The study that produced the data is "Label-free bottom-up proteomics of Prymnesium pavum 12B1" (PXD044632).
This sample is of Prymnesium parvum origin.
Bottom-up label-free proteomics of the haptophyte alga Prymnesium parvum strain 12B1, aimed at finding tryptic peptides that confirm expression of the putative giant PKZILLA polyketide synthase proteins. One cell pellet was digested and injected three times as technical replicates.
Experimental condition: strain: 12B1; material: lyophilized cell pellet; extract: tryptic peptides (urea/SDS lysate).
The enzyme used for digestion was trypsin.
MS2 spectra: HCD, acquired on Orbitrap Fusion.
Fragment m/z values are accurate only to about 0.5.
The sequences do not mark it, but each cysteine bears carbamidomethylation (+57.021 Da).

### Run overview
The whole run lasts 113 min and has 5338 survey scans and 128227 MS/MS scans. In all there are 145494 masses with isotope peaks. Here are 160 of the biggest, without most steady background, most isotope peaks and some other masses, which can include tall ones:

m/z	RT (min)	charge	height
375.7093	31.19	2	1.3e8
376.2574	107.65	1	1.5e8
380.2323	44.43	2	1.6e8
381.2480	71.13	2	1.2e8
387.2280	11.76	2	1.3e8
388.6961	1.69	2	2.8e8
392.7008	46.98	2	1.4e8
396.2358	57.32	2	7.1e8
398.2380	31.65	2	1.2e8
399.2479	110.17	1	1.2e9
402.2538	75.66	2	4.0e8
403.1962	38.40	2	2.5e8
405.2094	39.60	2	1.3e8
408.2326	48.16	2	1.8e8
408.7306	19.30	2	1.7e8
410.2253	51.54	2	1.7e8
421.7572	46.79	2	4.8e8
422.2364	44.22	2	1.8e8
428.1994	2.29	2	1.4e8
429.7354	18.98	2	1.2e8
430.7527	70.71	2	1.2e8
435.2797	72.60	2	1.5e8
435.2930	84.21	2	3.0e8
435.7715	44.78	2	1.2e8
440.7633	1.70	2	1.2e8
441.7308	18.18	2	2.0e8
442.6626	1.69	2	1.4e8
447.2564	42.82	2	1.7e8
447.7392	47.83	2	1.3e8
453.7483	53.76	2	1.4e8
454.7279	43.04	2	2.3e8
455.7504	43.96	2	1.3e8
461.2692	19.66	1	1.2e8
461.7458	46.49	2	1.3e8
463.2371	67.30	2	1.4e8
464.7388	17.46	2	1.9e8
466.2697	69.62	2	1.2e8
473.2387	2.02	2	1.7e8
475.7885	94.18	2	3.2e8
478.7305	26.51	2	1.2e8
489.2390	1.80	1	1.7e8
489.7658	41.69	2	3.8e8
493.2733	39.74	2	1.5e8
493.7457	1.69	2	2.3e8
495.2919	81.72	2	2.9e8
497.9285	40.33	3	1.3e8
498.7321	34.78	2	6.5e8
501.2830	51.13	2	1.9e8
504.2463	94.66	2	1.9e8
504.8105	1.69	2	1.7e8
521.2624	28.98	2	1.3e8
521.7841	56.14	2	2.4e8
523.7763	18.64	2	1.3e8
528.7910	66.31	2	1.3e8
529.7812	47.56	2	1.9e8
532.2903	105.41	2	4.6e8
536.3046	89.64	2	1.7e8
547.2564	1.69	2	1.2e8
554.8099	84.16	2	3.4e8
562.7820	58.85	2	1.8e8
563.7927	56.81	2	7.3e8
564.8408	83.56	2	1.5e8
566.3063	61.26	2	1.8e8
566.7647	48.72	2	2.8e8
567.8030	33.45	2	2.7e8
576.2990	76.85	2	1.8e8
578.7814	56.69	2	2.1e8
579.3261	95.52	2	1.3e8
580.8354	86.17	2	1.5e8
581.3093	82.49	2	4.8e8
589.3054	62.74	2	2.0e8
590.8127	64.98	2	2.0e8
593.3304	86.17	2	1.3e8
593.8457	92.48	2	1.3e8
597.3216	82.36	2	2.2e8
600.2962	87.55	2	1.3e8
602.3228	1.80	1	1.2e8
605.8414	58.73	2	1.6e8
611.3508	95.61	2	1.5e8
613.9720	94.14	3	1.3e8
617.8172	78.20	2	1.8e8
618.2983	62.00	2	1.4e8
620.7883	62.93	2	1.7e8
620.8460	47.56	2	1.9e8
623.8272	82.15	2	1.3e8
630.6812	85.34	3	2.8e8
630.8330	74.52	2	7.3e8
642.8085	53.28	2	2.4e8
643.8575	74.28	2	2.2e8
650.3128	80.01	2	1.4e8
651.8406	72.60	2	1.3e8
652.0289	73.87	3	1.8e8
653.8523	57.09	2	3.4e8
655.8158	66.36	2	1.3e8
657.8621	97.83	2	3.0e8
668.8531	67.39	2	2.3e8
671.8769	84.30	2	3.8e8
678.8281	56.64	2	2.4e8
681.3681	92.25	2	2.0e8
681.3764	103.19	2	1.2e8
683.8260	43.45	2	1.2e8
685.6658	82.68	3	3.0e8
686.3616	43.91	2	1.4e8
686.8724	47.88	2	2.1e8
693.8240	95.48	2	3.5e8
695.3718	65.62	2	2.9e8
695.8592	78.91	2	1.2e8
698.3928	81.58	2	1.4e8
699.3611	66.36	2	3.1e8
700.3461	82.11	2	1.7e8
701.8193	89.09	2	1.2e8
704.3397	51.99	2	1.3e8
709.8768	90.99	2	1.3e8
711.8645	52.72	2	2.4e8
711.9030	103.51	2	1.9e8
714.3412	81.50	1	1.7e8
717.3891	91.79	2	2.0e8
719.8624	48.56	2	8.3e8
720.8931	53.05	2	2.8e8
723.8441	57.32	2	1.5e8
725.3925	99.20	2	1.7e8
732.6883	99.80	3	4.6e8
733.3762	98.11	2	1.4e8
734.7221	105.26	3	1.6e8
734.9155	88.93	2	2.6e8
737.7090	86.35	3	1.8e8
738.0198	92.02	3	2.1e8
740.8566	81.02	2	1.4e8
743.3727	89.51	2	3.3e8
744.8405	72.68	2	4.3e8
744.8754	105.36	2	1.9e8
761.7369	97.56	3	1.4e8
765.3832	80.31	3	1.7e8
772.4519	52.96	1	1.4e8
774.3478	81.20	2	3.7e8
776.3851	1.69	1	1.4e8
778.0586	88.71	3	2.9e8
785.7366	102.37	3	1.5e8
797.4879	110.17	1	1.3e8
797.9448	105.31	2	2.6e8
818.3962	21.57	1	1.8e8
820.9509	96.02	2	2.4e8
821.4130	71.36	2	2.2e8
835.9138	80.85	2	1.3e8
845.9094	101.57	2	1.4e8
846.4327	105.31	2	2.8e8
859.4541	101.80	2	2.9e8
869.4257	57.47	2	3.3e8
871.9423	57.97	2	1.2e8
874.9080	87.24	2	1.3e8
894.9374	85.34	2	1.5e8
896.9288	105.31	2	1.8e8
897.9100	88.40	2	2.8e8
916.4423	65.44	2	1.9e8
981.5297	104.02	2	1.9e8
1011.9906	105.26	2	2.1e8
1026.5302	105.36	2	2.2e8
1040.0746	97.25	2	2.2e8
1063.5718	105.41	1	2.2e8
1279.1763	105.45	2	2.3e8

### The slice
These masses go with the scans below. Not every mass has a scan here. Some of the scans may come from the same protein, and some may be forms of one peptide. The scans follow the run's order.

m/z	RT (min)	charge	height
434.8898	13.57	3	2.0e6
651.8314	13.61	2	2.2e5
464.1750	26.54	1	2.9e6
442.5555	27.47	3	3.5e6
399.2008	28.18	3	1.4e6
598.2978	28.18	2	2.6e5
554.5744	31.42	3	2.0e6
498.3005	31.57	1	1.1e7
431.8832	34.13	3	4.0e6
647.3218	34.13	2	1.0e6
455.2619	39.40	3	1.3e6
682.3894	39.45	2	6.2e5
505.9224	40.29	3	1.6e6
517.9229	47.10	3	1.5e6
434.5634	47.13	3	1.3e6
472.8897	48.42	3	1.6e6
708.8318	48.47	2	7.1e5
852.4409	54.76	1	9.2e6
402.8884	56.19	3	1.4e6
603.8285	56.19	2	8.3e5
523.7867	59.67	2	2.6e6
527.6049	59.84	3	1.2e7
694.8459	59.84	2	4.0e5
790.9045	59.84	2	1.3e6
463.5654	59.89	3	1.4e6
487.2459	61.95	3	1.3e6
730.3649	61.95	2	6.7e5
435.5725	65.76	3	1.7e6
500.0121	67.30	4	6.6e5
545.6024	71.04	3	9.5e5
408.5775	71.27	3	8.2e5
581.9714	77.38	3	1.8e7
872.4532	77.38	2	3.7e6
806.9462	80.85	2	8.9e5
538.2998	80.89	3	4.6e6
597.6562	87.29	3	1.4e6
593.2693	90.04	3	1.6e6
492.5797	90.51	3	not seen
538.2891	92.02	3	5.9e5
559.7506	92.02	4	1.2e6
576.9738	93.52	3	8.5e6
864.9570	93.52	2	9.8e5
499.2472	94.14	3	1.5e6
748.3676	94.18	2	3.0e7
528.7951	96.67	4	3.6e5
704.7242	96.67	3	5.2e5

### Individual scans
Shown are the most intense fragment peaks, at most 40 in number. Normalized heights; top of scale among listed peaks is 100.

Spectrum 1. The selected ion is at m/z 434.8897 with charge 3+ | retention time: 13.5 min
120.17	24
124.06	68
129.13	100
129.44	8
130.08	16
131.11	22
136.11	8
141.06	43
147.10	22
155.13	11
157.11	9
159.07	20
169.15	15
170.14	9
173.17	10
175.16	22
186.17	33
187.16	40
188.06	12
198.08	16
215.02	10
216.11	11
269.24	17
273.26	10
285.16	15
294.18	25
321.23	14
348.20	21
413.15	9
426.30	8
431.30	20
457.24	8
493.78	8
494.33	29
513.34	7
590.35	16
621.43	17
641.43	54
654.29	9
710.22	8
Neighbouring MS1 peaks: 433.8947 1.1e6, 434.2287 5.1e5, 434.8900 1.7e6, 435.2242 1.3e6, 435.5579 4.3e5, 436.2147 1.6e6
Peak assignments: y1 +K (147.10); y2 +F (294.18); y3 +H (431.30); y3^2 (216.11); y5 +PL (641.43); y5^2 (321.23); y8^2 +SGK (457.24); y9^3 +Q (348.20); y1-H2O (129.13); b2-H2O (187.16); Imm-F (120.17)
Leading candidate: GM(+15.99)GQSGKPLHFK [90%]

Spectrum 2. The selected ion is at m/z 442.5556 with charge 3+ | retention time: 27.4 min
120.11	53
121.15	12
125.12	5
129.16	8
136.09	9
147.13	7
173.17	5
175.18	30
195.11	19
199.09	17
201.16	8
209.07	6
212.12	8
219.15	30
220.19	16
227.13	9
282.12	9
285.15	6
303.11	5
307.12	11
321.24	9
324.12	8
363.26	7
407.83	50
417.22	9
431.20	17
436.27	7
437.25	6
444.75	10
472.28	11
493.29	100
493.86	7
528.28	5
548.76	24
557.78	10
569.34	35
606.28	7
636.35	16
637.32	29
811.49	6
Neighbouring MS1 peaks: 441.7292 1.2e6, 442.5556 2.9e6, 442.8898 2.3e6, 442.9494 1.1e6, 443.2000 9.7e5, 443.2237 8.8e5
Peak assignments: y1 +R (175.18); y4 +PAE (472.28); y5 +P (569.34); y5^2 (285.15); y6^2 +R (363.26); y7^2 +Y (444.75); y8^2 +P (493.29); y9^2 +E (557.78); y10^2 +P (606.28); b2 +NP (212.12); y9-H2O^2 (548.76); b2-NH3 (195.11); b3-NH3 (324.12); Imm-Y (136.09)
Leading candidate: NPEPYRPPAER [99%]

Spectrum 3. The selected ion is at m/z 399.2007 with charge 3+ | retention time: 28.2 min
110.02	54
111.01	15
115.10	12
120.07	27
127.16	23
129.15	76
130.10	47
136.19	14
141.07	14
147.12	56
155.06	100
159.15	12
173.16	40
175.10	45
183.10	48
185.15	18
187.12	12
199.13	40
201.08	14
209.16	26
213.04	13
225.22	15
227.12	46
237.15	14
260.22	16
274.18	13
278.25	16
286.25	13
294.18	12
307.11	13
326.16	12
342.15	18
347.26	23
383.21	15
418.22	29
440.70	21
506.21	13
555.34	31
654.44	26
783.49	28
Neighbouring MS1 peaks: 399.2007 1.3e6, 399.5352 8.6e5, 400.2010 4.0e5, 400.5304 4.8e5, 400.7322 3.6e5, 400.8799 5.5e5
Peak assignments: y1 +K (147.12); y2 +L (260.22); y3 +S (347.26); y4 +A (418.22); y5 +H (555.34); y5^2 (278.25); y6 +V (654.44); y7 +E (783.49); y8^2 +P (440.70); b2 +EA (201.08); y1-H2O (129.15); y7-H2O^2 (383.21); b2-H2O (183.10); a2 (173.16); Imm-H (110.02)
Leading candidate: EADPEVHASLK [99%]

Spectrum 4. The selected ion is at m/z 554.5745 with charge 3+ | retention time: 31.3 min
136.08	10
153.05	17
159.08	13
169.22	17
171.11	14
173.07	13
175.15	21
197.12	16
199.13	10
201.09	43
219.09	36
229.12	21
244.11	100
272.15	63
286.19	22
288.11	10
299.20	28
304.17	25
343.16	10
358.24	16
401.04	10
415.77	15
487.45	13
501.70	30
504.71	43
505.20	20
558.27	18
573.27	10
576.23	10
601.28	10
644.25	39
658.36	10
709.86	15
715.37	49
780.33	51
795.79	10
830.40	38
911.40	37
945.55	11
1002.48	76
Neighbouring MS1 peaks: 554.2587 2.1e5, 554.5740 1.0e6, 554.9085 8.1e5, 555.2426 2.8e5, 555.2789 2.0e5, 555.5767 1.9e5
Peak assignments: y1 +R (175.15); y2 +P (272.15); y5 +NSK (601.28); y6 +G (658.36); y7 +G (715.37); y7^2 (358.24); y8 +D (830.40); y8^2 (415.77); y9 +D (945.55); y10 +G (1002.48); y10^2 (501.70); y11^2 +L (558.27); y13^2 +GD (644.25); y14^2 +M (709.86); y16^2 +GD (795.79); b3 +AGD (244.11)
Leading candidate: AGDMGDLGDDGGNSKPR [99%]

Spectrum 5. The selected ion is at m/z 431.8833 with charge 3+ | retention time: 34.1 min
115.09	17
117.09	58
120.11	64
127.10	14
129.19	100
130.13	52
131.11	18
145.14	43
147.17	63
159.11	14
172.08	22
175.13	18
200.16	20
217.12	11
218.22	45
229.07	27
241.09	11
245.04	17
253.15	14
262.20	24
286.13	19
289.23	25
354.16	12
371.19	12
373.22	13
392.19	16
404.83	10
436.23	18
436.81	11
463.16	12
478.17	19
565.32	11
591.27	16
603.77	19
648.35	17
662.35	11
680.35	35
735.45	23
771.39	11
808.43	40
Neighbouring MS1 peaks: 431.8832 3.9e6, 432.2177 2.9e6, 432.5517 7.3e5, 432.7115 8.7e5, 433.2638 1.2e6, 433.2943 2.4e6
Peak assignments: y1 +K (147.17); y2 +A (218.22); y3 +A (289.23); y4 +F (436.23); y5 +E (565.32); y6 +D (680.35); y7 +K (808.43); y7^2 (404.83); y12^2 (603.77); b2 +SG (145.14); b5 +GGN (373.22); y1-H2O (129.19); y2-H2O (200.16); y6-H2O (662.35); b2-H2O (127.10); b4-H2O (241.09); a2 (117.09); Imm-F (120.11)
Leading candidate: SGGGNIKDEFAAK [99%]

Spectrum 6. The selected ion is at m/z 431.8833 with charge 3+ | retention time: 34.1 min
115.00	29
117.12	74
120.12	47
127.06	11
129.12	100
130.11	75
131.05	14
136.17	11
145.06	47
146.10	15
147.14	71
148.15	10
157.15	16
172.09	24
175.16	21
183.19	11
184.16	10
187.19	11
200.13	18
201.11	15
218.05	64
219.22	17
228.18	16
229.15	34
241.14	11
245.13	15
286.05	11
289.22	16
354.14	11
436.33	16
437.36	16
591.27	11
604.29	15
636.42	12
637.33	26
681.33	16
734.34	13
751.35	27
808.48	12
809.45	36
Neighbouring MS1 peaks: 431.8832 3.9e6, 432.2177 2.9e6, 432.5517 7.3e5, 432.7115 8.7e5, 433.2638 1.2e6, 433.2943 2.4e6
Same precursor as scan 5 and at about the same time. Recurring here: scan 5's b2, y1, y2, y3, y4 and y7.
Peak assignments: y1 +K (147.14); y2 +A (218.05); y3 +A (289.22); y4 +F (436.33); y7 +KDE (808.48); y12^2 (604.29); b2 +SG (145.06); y1-H2O (129.12); y2-H2O (200.13); b2-H2O (127.06); b4-H2O (241.14); a2 (117.12); Imm-F (120.12)
Leading candidate: SGGGNIKDEFAAK [99%]

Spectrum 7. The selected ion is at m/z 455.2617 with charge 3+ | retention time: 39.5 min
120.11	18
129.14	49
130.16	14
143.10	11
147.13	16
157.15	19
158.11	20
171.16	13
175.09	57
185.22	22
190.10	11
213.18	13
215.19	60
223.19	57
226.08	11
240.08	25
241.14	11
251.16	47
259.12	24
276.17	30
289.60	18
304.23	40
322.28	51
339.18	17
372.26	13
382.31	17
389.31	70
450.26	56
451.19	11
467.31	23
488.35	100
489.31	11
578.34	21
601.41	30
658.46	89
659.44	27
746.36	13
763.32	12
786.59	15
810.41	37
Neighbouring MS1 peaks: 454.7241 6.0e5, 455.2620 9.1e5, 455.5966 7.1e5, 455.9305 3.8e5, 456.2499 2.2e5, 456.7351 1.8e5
Peak assignments: y1 +R (175.09); y2 +T (276.17); y3 +I (389.31); y4 +V (488.35); y5 +L (601.41); y6 +G (658.46); y7 +Q (786.59); b2 +HI (251.16); b3 +A (322.28); b4 +Q (450.26); b5 +Q (578.34); b5^2 (289.60); b7 +QG (763.32); b7^2 (382.31); y1-H2O (157.15); y1-NH3 (158.11); y2-NH3 (259.12); y3-NH3 (372.26); b3-H2O (304.23); b7-NH3 (746.36); a2 (223.19); b4 M+1 (451.19); y4 M+1 (489.31); y6 M+1 (659.44)
Leading candidate: HIAQQQGLVITR [99%]

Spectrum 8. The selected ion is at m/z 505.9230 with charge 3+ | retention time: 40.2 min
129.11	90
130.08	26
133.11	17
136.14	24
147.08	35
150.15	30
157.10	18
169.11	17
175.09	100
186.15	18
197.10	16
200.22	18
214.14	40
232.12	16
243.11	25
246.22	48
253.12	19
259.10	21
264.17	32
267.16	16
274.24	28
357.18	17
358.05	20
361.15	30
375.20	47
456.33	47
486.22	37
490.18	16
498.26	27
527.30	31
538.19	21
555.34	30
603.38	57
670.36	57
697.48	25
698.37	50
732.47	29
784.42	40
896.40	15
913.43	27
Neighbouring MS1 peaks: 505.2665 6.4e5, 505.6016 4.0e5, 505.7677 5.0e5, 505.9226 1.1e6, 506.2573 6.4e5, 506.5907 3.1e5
Peak assignments: y1 +K (147.08); y2 +V (246.22); y3 +E (375.20); y5 +VE (603.38); y6 +E (732.47); b3^2 +LRE (200.22); b4 +G (456.33); b5 +V (555.34); b6 +D (670.36); b7 +N (784.42); b8 +E (913.43); y1-H2O (129.11); y3-H2O (357.18); b8-NH3 (896.40); b2-NH3 or y4^2 (253.12)
Leading candidate: LREGVDNEVEEVK [99%]

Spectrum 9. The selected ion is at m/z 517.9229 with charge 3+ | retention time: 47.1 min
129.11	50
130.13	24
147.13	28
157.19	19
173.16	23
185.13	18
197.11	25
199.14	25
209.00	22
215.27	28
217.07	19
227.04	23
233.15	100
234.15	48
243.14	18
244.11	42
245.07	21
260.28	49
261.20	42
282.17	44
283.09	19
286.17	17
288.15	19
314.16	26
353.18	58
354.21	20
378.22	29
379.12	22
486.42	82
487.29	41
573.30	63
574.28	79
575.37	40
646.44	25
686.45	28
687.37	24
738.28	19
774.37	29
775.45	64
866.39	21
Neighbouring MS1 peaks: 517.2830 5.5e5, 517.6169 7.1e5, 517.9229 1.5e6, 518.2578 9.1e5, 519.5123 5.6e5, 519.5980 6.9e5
Peak assignments: y1 +K (147.13); y2 +L (260.28); y4 +PE (486.42); y5 +S (573.30); y6 +L (686.45); b3 +SGH (282.17); b4 +A (353.18); b9 (866.39); y1-H2O (129.11); b4 M+1 (354.21)
Leading candidate: SGHAPATDELSPELK [99%]

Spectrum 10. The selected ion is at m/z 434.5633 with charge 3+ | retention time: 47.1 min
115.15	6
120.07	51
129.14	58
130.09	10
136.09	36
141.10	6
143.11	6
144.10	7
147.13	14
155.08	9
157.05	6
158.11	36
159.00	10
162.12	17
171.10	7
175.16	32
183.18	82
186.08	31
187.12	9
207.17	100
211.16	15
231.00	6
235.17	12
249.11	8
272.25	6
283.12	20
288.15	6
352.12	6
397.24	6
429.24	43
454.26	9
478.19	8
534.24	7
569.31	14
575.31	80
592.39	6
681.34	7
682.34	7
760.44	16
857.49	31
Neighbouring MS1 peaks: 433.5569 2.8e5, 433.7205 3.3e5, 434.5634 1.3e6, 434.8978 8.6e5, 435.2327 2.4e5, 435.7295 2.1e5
Peak assignments: y1 +R (175.16); y4 +TSD (478.19); y5 +P (575.31); y5^2 (288.15); y6^2 +K (352.12); y7 +G (760.44); y8 +P (857.49); y8^2 (429.24); y10^2 +PI (534.24); b2 +SF (235.17); y1-H2O (157.05); y1-NH3 (158.11); y2-H2O (272.25); b9-H2O^2 (454.26); a2 (207.17); Imm-F (120.07)
Leading candidate: SFPIPGKPTSDR [99%]

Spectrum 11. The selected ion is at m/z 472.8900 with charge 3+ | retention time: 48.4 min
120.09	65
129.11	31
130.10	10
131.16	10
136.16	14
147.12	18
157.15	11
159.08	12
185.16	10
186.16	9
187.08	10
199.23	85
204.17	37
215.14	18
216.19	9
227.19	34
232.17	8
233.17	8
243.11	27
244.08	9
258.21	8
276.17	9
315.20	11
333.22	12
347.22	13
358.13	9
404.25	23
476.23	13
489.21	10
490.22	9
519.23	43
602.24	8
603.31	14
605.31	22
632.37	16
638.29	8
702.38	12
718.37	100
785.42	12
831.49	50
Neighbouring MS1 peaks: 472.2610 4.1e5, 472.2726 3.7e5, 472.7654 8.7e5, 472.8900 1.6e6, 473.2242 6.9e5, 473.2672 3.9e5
Peak assignments: y1 +K (147.12); y2 +G (204.17); y3 +E (333.22); y4 +A (404.25); y5 +D (519.23); y6 +I (632.37); b5^2 (276.17); b6 +S (638.29); b7 +F (785.42); y1-H2O (129.11); y3-H2O (315.20); b4-H2O (476.23); Imm-F (120.09); Imm-Y (136.16)
Leading candidate: SKYDGSFIDAEGK [99%]

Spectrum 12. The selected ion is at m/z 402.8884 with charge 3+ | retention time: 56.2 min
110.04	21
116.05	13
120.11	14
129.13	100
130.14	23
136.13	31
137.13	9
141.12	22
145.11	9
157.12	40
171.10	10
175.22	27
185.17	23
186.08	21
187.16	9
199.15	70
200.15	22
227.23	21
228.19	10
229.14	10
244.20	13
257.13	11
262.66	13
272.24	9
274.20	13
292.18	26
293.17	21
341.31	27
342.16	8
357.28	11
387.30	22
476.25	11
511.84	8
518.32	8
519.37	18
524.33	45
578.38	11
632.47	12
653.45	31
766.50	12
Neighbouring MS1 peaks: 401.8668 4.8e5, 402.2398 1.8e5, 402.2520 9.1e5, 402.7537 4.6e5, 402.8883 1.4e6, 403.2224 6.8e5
Peak assignments: y1 +R (175.22); y2 +V (274.20); y3 +L (387.30); y4 +H (524.33); y4^2 (262.66); y5 +E (653.45); y6 +L (766.50); y9^2 +GGA (476.25); y10^2 +A (511.84); b2 +SP (185.17); a2 or y1-H2O (157.12); Imm-H (110.04)
Leading candidate: SPAGGALEHLVR [99%]

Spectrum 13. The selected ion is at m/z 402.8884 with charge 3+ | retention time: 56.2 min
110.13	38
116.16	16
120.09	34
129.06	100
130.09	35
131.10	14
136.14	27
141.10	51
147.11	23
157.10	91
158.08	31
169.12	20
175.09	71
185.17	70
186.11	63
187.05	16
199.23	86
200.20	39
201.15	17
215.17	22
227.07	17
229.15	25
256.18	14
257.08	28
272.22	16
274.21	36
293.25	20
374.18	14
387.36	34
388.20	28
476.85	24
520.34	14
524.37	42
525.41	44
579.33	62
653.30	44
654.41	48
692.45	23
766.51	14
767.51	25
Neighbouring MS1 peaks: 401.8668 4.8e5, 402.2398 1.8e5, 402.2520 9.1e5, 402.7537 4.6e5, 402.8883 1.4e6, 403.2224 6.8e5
The same precursor as scan 12 and at about the same time. Recurring here: scan 12's b2, y1, y2, y3, y4, y5 and y6.
Peak assignments: y1 +R (175.09); y2 +V (274.21); y3 +L (387.36); y4 +H (524.37); y5 +E (653.30); y6 +L (766.51); y11^3 (374.18); b2 +SP (185.17); a2 or y1-H2O (157.10); b3 or y2-H2O (256.18); Imm-H (110.13)
Leading candidate: SPAGGALEHLVR [99%]

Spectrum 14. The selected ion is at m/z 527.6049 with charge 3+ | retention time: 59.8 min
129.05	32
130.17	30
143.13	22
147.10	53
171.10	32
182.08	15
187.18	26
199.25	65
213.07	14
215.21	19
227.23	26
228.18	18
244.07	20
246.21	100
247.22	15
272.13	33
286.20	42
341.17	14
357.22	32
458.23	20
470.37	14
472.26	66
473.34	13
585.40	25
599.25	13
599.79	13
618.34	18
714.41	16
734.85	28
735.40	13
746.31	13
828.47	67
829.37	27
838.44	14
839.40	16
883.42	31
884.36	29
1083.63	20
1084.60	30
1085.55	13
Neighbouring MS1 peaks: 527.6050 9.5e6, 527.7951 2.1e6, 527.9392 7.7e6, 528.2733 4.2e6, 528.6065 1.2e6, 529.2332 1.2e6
Peak assignments: y1 +K (147.10); y2 +V (246.21); y4 +PD (458.23); y5 +C (618.34); y6 +Q (746.31); y7 +H (883.42); y9 +SI (1083.63); y10^2 +I (599.25); y13^2 +GDV (734.85); b2 +LG (171.10); b3 +D (286.20); b6 +VIS (585.40); y1-H2O (129.05); a2 (143.13); a4 (357.22)
Leading candidate: LGDVISIHQCPDVK [99%]

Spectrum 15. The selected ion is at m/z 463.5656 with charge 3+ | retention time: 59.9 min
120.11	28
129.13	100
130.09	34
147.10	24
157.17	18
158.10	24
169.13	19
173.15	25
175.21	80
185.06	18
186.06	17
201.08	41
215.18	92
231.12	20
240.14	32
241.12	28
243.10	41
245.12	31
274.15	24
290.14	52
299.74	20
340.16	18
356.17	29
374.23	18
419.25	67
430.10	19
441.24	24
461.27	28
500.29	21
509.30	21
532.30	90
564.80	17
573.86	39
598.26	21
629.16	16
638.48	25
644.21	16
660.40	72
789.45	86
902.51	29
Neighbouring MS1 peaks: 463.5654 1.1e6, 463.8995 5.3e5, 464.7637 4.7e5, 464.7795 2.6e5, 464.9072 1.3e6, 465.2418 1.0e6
Peak assignments: y1 +R (175.21); y2 +D (290.14); y3 +E (419.25); y4 +L (532.30); y5 +K (660.40); y6 +E (789.45); y7 +I (902.51); y8^2 +D (509.30); y8^3 (340.16); y9^2 +E (573.86); y10^2 +E (638.48); b2 +LE (243.10); y1-H2O (157.17); y1-NH3 (158.10); y8-H2O^2 (500.29); y9-H2O^2 (564.80); b6-H2O^2 (356.17); a2 (215.18)
Leading candidate: LEEDIEKLEDR [99%]

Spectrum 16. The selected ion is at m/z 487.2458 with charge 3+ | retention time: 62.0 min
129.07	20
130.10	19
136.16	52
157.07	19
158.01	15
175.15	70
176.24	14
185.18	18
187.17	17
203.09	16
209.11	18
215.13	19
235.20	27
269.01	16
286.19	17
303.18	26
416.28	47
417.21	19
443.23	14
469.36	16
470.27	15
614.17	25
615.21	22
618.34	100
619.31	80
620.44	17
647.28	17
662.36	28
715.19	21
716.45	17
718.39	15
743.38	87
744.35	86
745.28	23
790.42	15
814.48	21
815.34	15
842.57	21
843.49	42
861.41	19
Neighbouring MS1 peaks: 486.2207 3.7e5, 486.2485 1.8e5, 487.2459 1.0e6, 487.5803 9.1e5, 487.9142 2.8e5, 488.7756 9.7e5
Peak assignments: y1 +R (175.15); y2 +Q (303.18); y3 +L (416.28); y5 +MA (618.34); b2^2 +NR (136.16); b5 +VDE (614.17); b6 +E (743.38); y2-NH3 (286.19); y4-H2O (469.36); y3 M+1 (417.21)
Leading candidate: NRVDEEVMALQR [99%]

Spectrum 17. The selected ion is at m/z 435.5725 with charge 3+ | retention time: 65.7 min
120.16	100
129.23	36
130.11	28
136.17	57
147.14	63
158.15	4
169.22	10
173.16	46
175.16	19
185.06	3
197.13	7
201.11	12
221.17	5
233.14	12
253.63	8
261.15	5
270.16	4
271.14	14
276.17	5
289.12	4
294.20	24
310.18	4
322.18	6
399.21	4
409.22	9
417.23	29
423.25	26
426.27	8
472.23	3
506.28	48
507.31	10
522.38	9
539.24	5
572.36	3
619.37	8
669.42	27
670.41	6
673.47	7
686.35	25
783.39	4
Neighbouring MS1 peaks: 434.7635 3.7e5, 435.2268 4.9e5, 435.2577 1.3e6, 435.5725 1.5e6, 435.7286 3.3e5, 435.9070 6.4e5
Peak assignments: y1 +R (175.16); y2 +F (322.18); y3 +T (423.25); y4 +V (522.38); y5 +P (619.37); y5^2 (310.18); b2 +FI (261.15); b3 +R (417.23); b6 +PGD (686.35); b7 +P (783.39); y1-NH3 (158.15); b3-H2O (399.21); a2 (233.14); Imm-F (120.16)
Leading candidate: FIRPGDPVTFR [99%]

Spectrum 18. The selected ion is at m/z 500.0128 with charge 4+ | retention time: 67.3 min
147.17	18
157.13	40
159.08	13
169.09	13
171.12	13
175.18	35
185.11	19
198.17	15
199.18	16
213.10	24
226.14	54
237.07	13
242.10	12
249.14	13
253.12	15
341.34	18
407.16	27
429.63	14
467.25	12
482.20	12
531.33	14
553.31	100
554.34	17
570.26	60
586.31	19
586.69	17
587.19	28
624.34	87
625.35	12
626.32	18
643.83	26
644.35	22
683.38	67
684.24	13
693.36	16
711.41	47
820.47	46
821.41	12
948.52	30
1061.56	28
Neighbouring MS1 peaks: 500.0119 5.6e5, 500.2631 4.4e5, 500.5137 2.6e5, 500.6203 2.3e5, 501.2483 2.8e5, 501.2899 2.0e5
Peak assignments: y1 +R (175.18); y3 +MT (407.16); y4 +Y (570.26); y5 +L (683.38); y6 +H (820.47); y7 +Q (948.52); y8 +L (1061.56); y8^2 (531.33); y10^2 +PQ (643.83); y10^3 (429.63); b2 +AL (185.11); b3 +R (341.34); b3^2 (171.12); b5 +PD (553.31); b6 +A (624.34); b7 +S (711.41); y9-H2O^2 (586.31); b7-H2O (693.36); a2 or y1-H2O (157.13); b5 M+1 (554.34); b6 M+1 (625.35); y5 M+1 (684.24); y6 M+1 (821.41)
Leading candidate: ALRPDASPQLQHLYMTR [99%]

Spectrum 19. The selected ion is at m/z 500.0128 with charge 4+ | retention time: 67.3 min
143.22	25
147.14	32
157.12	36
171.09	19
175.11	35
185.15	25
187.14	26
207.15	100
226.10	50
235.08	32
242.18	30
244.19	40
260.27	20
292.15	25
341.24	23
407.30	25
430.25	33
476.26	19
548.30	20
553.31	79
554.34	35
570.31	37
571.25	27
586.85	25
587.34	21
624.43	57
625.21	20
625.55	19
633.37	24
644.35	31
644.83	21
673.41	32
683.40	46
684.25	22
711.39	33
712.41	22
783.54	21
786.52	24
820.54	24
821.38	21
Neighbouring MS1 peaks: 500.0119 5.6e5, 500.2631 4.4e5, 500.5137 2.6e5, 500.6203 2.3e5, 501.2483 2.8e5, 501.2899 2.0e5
The same precursor as scan 18 and at about the same time. Recurring here: that scan's b3^2, b5, b6, b7, y1, y3, y4 and y5.
Peak assignments: y1 +R (175.11); y3 +MT (407.30); y4 +Y (570.31); y5 +L (683.40); b2 +AL (185.15); b3 +R (341.24); b3^2 (171.09); b5 +PD (553.31); b6 +A (624.43); b7 +S (711.39); a2 or y1-H2O (157.12); y6 or y14-NH3^2 (820.54); b5 M+1 (554.34); y5 M+1 (684.25)
Leading candidate: ALRPDASPQLQHLYMTR [99%]

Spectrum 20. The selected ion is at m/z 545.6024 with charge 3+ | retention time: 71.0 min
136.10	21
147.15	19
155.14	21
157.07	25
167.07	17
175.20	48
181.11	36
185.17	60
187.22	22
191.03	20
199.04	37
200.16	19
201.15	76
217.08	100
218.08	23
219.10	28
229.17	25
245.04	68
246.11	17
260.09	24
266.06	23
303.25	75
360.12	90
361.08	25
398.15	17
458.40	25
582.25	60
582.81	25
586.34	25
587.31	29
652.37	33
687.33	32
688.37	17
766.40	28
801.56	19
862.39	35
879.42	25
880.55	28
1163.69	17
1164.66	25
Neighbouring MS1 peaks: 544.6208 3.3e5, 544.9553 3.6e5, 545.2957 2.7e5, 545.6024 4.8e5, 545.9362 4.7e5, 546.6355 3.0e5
Peak assignments: y1 +R (175.20); y2 +K (303.25); y5 +YAD (652.37); y7 +NI (879.42); y10^2 +PSV (582.25); b2 +DE (245.04); b3 +D (360.12); y1-H2O (157.07); a2 (217.08); Imm-Y (136.10); b3 M+1 (361.08)
Leading candidate: DEDLPSVNIYADKR [99%]

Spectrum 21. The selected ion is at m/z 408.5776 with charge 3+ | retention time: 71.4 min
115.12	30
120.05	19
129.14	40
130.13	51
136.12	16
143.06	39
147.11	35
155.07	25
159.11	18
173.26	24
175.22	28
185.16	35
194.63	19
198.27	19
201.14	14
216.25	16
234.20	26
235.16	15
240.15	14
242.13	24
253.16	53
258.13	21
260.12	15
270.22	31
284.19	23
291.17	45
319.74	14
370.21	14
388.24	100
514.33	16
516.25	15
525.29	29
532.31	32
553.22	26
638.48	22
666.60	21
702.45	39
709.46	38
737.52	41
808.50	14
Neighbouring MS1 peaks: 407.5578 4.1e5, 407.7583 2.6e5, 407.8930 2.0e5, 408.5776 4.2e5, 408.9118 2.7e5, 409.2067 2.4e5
Peak assignments: y1 +K (147.11); y2 +S (234.20); y3 +G (291.17); y4 +P (388.24); y4^2 (194.63); b2 +LR (270.22); b4 +PW (553.22); b6 +LA (737.52); y1-H2O (129.14); y1-NH3 (130.13); y2-H2O (216.25); y4-H2O (370.21); b2-NH3 (253.16); a2 (242.13); Imm-W (159.11)
Leading candidate: LRPWLAVPGSK [98%]

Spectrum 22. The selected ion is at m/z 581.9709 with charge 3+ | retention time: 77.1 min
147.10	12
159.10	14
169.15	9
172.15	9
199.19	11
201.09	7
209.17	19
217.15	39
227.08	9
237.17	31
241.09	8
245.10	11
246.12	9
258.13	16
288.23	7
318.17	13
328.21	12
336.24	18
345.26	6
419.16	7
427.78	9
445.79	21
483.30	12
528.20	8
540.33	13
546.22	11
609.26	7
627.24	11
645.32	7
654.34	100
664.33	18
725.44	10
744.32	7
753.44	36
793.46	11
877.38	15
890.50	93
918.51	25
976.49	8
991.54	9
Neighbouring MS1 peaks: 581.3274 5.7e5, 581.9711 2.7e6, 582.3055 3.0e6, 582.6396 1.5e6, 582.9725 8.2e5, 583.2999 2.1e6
Peak assignments: y1 +K (147.10); y3 +VV (345.26); y6 +TMS (664.33); y7 +E (793.46); y8 +P (890.50); y8^2 (445.79); y9 +T (991.54); b2 +HV (237.17); b3 +V (336.24); b4 +F (483.30); b5 +G (540.33); b6 +N (654.34); b7 +V (753.44); b8^2 +T (427.78); b3-H2O (318.17); a2 (209.17); a7 (725.44); y10^2 or y5-NH3 (546.22)
Leading candidate: HVVFGNVTPETMSVVK [99%]

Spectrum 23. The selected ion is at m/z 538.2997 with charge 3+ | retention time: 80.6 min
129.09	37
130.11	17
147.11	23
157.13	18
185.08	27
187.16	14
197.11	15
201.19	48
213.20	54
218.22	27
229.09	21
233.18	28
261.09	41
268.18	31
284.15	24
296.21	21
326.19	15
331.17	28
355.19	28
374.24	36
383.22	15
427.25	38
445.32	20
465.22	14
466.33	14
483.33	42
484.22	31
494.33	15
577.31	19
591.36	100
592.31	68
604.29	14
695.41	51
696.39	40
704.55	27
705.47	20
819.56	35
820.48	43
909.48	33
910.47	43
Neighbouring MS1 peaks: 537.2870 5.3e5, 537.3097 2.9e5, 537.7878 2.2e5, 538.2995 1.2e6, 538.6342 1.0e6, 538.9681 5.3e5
Peak assignments: y1 +K (147.11); y2 +A (218.22); y3 +L (331.17); y4 +Y (494.33); y5 +P (591.36); y6 +L (704.55); y7 +D (819.56); b3^2 +KSP (157.13); b5 +VA (483.33); b7 +PD (695.41); b9 +VD (909.48); y1-H2O (129.09); y2-NH3 (201.19); b5-H2O (465.22); b3-NH3 or y5^2 (296.21)
Leading candidate: KSPVAPDVDLPYLAK [99%]

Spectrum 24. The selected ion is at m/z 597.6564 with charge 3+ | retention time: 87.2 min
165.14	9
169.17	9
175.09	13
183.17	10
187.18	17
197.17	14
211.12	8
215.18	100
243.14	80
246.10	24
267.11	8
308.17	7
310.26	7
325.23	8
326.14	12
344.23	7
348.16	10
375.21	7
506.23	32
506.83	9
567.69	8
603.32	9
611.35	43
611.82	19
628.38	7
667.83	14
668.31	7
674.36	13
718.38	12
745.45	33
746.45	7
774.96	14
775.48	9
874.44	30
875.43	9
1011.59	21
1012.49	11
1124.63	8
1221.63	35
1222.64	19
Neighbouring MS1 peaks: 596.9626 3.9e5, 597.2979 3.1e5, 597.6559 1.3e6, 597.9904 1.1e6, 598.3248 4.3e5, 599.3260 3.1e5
Peak assignments: y1 +R (175.09); y2 +A (246.10); y3 +E (375.21); y5 +VE (603.32); y6 +A (674.36); y7 +A (745.45); y8 +E (874.44); y9 +H (1011.59); y9^2 (506.23); y10 +L (1124.63); y11 +P (1221.63); y11^2 (611.35); y12^2 +L (667.83); y13^2 +T (718.38); y14^2 +L (774.96); b2 +LE (243.14); a2 (215.18); y7 M+1 (746.45); y8 M+1 (875.43); y9 M+1 (1012.49); y11 M+1 (1222.64)
Leading candidate: LELTLPLHEAAVEEAR [99%]

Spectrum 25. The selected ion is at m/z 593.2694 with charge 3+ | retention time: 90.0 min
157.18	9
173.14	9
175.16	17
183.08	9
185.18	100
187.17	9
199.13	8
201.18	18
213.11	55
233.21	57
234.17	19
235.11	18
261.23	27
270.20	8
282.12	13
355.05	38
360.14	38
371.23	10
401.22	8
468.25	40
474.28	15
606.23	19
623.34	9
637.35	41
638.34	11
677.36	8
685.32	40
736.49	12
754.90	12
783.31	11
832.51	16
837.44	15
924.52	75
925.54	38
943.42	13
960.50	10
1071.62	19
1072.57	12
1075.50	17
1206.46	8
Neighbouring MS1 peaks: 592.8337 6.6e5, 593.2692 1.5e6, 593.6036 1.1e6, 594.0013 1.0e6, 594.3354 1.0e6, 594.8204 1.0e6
Peak assignments: y2 +SK (234.17); y3 +H (371.23); y4 +P (468.25); y6 +GC (685.32); y7 +F (832.51); y8 +Q (960.50); y9 +D (1075.50); y10 +M (1206.46); y11^2 +F (677.36); y13^2 +PD (783.31); b2 +VI (213.11); y8-NH3 (943.42); a2 (185.18)
Leading candidate: VIPDFMDQFGCPHSK [99%]

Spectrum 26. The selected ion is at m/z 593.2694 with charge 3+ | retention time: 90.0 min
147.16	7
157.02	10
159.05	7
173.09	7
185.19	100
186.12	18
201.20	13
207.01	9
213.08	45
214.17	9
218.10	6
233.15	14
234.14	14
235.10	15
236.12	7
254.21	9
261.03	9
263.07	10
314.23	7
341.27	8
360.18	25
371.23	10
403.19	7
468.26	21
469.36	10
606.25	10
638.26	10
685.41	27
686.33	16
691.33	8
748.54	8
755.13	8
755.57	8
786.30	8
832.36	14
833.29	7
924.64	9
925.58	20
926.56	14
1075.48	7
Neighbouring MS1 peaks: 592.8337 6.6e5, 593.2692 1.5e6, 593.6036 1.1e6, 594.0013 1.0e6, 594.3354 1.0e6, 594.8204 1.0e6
The same precursor as scan 25 and at about the same time. Recurring here: that scan's b2, y2, y3, y4, y7 and y9.
Peak assignments: y1 +K (147.16); y2 +S (234.14); y3 +H (371.23); y4 +P (468.26); y7 +FGC (832.36); y9 +DQ (1075.48); y10^3 +M (403.19); b2 +VI (213.08); a2 (185.19); y6 or b6-H2O (685.41); y7 M+1 (833.29)
Leading candidate: VIPDFMDQFGCPHSK [99%]

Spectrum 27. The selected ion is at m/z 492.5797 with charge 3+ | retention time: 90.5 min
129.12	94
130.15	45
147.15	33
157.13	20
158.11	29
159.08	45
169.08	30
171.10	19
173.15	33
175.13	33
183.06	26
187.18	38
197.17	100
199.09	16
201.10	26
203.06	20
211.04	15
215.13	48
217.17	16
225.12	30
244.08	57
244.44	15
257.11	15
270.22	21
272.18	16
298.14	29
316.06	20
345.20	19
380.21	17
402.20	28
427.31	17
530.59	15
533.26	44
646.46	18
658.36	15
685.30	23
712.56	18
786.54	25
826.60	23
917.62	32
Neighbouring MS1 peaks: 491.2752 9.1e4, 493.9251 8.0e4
Peak assignments: y1 +R (175.13); y3 +IG (345.20); y3^2 (173.15); y4 +G (402.20); y5 +M (533.26); y6 +L (646.46); b2 +SV (187.18); b8^2 (380.21); y1-H2O (157.13); y1-NH3 (158.11); b2-H2O (169.08); a2 (159.08)
Leading candidate: SVMTDAGPALMGIGR [90%]

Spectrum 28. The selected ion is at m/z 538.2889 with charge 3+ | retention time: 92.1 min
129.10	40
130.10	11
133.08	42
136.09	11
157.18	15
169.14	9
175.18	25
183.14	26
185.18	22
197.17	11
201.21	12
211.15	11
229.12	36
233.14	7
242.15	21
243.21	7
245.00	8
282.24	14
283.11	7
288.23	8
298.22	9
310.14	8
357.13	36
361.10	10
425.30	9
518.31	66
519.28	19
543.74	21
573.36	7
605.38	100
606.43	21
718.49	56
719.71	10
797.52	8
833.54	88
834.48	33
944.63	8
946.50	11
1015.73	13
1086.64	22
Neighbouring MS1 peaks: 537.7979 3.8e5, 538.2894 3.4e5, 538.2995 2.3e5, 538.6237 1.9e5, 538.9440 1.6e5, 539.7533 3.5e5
Peak assignments: y1 +R (175.18); y5 (573.36); y7 +SH (797.52); y8 +F (944.63); y9 +A (1015.73); y10 +A (1086.64); y10^2 (543.74); b2 +GV (157.18); y2-NH3 (229.12); a2 (129.10)
Leading candidate: GVCPIAAFSHTLIAR [99%]

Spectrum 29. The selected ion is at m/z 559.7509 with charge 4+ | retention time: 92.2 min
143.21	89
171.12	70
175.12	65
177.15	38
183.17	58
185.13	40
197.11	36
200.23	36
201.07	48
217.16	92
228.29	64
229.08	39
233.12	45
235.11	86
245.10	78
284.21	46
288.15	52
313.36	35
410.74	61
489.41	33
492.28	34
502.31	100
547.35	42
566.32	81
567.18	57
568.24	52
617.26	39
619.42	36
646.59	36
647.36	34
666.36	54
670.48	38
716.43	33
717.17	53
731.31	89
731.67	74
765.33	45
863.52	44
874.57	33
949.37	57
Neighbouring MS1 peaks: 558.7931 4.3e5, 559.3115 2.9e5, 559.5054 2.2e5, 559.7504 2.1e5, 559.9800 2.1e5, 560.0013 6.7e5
Peak assignments: y1 +R (175.12); y4 +GCP (489.41); b14^2 (874.57)
Leading candidate: WLCWLCAQPTCASLGCPR [45%]

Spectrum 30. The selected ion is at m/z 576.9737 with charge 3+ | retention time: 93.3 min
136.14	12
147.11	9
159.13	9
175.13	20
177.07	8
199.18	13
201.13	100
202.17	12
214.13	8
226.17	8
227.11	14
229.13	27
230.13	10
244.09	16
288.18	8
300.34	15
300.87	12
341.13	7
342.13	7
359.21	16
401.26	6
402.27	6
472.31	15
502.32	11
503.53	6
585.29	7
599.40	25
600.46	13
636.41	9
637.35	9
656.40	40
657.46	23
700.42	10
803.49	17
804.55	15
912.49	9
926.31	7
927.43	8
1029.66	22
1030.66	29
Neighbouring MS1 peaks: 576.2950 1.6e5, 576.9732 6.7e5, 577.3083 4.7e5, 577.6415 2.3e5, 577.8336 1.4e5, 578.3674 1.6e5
Peak assignments: y1 +R (175.13); y2 +L (288.18); y3 +L (401.26); y4 +T (502.32); y5 +P (599.40); y5^2 (300.34); y6 +G (656.40); y7 +F (803.49); y9 +PE (1029.66); y11^2 +KD (637.35); b2 +DL (229.13); b5 +IDK (585.29); b6 +D (700.42); b8 +PE (926.31); a2 (201.13); y5 M+1 (600.46)
Leading candidate: DLIDKDPEFGPTLLR [99%]

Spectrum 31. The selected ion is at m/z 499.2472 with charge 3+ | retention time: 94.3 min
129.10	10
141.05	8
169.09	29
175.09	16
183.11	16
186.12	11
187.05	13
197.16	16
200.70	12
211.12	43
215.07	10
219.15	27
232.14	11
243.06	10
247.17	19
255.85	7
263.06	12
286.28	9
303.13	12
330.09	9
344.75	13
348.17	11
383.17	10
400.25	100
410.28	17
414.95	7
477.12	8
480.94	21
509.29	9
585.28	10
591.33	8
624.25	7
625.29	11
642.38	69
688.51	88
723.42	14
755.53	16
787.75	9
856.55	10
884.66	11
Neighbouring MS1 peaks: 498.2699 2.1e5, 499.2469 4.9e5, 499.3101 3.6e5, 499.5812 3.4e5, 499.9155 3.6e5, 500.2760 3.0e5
Peak assignments: y1 +R (175.09); y2 +G (232.14); y3 +A (303.13); y4 +P (400.25); y4^2 (200.70); y6 +GQ (585.28); y7 +G (642.38); y8 +I (755.53); y9 +T (856.55); b2 +VF (247.17); b4 +FD (509.29); y4-NH3 (383.17); b6-H2O (723.42); a2 (219.15); y12^2 or y7-NH3 (625.29)
Leading candidate: VFFDMTIGGQPAGR [99%]

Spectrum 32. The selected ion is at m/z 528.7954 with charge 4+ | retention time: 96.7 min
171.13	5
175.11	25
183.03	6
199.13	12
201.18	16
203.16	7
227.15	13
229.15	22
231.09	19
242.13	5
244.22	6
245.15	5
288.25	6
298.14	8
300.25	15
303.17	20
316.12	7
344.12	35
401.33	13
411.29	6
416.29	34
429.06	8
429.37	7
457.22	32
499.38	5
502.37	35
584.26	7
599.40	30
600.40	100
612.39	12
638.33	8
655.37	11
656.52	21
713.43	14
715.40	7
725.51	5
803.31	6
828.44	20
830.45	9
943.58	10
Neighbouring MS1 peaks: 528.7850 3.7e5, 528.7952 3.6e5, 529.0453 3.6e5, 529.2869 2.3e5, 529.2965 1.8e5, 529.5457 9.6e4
Against scan 30, this peptide measures about 383.25 Da heavier. Shared peaks include that scan's y1, y2, y3, y4, y5, y5^2 and y6. Shifted by that mass: that scan's b2 to 612.39 (b6 here).
Peak assignments: y1 +R (175.11); y2 +L (288.25); y3 +L (401.33); y3^2 (201.18); y4 +T (502.37); y5 +P (599.40); y5^2 (300.25); y6 +G (656.52); b5 (499.38); b6 +L (612.39); b7 +I (725.51); b12^2 (655.37); y6-H2O (638.33)
Leading candidate: AALKDLIDKDPEFGPTLLR [99%]

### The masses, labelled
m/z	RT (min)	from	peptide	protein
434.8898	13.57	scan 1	GM(+15.99)GQSGKPLHFK	Peptidyl-prolyl cis-trans isomerase (A0AB34JIL1)
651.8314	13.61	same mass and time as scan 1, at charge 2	GM(+15.99)GQSGKPLHFK	Peptidyl-prolyl cis-trans isomerase (A0AB34JIL1)
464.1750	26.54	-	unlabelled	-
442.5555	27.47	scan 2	NPEPYRPPAER	Glutamate synthase (A0AB34K6B4)
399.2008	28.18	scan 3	EADPEVHASLK	Uncharacterized protein (A0AB34IFI7)
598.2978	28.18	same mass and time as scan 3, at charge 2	EADPEVHASLK	Uncharacterized protein (A0AB34IFI7)
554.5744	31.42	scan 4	AGDMGDLGDDGGNSKPR	Uncharacterized protein (A0AB34J5M2)
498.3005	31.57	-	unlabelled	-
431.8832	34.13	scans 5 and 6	SGGGNIKDEFAAK	Peptidyl-prolyl cis-trans isomerase (A0AB34ILJ8)
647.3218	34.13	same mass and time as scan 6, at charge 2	SGGGNIKDEFAAK	Peptidyl-prolyl cis-trans isomerase (A0AB34ILJ8)
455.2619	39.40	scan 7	HIAQQQGLVITR	peptidylprolyl isomerase (A0AB34K159)
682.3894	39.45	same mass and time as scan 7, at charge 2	HIAQQQGLVITR	peptidylprolyl isomerase (A0AB34K159)
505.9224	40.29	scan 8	LREGVDNEVEEVK	peptidylprolyl isomerase (A0AB34K159)
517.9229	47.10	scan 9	SGHAPATDELSPELK	PDZ domain-containing protein (A0AB34J0D3)
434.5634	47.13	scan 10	SFPIPGKPTSDR	Uncharacterized protein (A0AB34IFI7)
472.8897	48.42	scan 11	SKYDGSFIDAEGK	Glutamate synthase (A0AB34K6B4)
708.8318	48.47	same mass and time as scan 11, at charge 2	SKYDGSFIDAEGK	Glutamate synthase (A0AB34K6B4)
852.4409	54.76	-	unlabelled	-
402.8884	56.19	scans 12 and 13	SPAGGALEHLVR	Uncharacterized protein (A0AB34IFI7)
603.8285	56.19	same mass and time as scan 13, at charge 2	SPAGGALEHLVR	Uncharacterized protein (A0AB34IFI7)
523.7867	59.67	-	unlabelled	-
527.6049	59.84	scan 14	LGDVISIHQCPDVK	Cell division cycle protein 48 (A0AB34ICJ4)
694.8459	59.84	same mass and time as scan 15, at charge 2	LEEDIEKLEDR	peptidylprolyl isomerase (A0AB34K159)
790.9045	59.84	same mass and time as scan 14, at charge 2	LGDVISIHQCPDVK	Cell division cycle protein 48 (A0AB34ICJ4)
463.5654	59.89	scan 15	LEEDIEKLEDR	peptidylprolyl isomerase (A0AB34K159)
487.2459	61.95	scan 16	NRVDEEVMALQR	peptidylprolyl isomerase (A0AB34K159)
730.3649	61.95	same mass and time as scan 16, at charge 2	NRVDEEVMALQR	peptidylprolyl isomerase (A0AB34K159)
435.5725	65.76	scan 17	FIRPGDPVTFR	Uncharacterized protein (A0AB34IFI7)
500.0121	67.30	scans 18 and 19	ALRPDASPQLQHLYMTR	Uncharacterized protein (A0AB34IFI7)
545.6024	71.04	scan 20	DEDLPSVNIYADKR	PDZ domain-containing protein (A0AB34J0D3)
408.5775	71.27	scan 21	LRPWLAVPGSK	Uncharacterized protein (A0AB34IFI7)
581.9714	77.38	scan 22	HVVFGNVTPETMSVVK	Peptidyl-prolyl cis-trans isomerase (A0AB34JIL1)
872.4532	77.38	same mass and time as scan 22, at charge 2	HVVFGNVTPETMSVVK	Peptidyl-prolyl cis-trans isomerase (A0AB34JIL1)
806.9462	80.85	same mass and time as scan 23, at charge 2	KSPVAPDVDLPYLAK	Cell division cycle protein 48 (A0AB34ICJ4)
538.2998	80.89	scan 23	KSPVAPDVDLPYLAK	Cell division cycle protein 48 (A0AB34ICJ4)
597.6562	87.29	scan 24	LELTLPLHEAAVEEAR	PDZ domain-containing protein (A0AB34J0D3)
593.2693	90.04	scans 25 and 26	VIPDFMDQFGCPHSK	Peptidyl-prolyl cis-trans isomerase (A0AB34ILJ8)
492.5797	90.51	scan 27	SVMTDAGPALMGIGR	Plastid division protein FtsZ (A0AB34KD90)
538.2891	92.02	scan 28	GVCPIAAFSHTLIAR	Uncharacterized protein (A0AB34IFI7)
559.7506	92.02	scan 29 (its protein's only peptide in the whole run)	WLCWLCAQPTCASLGCPR (only a guess)	ubiquitinyl hydrolase 1 (A0AB34JW76), if the peptide is right (rests on one peptide)
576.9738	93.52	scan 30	DLIDKDPEFGPTLLR	Cytochrome c peroxidase, mitochondrial (A0AB34IJ87)
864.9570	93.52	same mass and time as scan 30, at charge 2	DLIDKDPEFGPTLLR	Cytochrome c peroxidase, mitochondrial (A0AB34IJ87)
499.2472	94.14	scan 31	VFFDMTIGGQPAGR	Peptidyl-prolyl cis-trans isomerase (A0AB34JIL1)
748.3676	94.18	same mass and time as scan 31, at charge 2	VFFDMTIGGQPAGR	Peptidyl-prolyl cis-trans isomerase (A0AB34JIL1)
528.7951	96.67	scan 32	AALKDLIDKDPEFGPTLLR	Cytochrome c peroxidase, mitochondrial (A0AB34IJ87)
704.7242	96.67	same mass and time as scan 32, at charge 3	AALKDLIDKDPEFGPTLLR	Cytochrome c peroxidase, mitochondrial (A0AB34IJ87)

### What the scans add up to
- Scans 1, 22 and 31: 3 peptides of Peptidyl-prolyl cis-trans isomerase (AB1Y20_022362, A0AB34JIL1). These scans cover residues 6-19, 45-56 and 133-148 of its 173 residues.
- Scans 2 and 11: 2 peptides of Glutamate synthase (AB1Y20_009797, A0AB34K6B4). These scans cover residues 43-53 and 312-324 of its 520 residues.
- Scans 3, 10, 12, 13, 17, 18, 19, 21 and 28: 7 peptides of Uncharacterized protein (AB1Y20_013583, A0AB34IFI7). These scans cover residues 550-561, 789-805, 1989-2003, 2888-2898, 3677-3688, 4151-4161 and 5056-5066 of its 5756 residues.
- Scans 5, 6, 25 and 26: 2 peptides of Peptidyl-prolyl cis-trans isomerase (AB1Y20_010968, A0AB34ILJ8). These scans cover residues 48-62 and 91-103 of its 234 residues.
- Scans 7, 8, 15 and 16: 4 peptides of peptidylprolyl isomerase (AB1Y20_015325, A0AB34K159). These scans cover residues 143-153, 337-349 and 433-456 of its 590 residues.
- Scans 9, 20 and 24: 3 peptides of PDZ domain-containing protein (AB1Y20_005704, A0AB34J0D3). These scans cover residues 176-190, 265-280 and 517-530 of its 642 residues.
- Scans 14 and 23: 2 peptides of Cell division cycle protein 48 (AB1Y20_016926, A0AB34ICJ4). These scans cover residues 70-83 and 636-650 of its 781 residues.
- Scans 30 and 32: 2 peptides of Cytochrome c peroxidase, mitochondrial (AB1Y20_011687, A0AB34IJ87). These scans cover residues 57-75 of its 317 residues.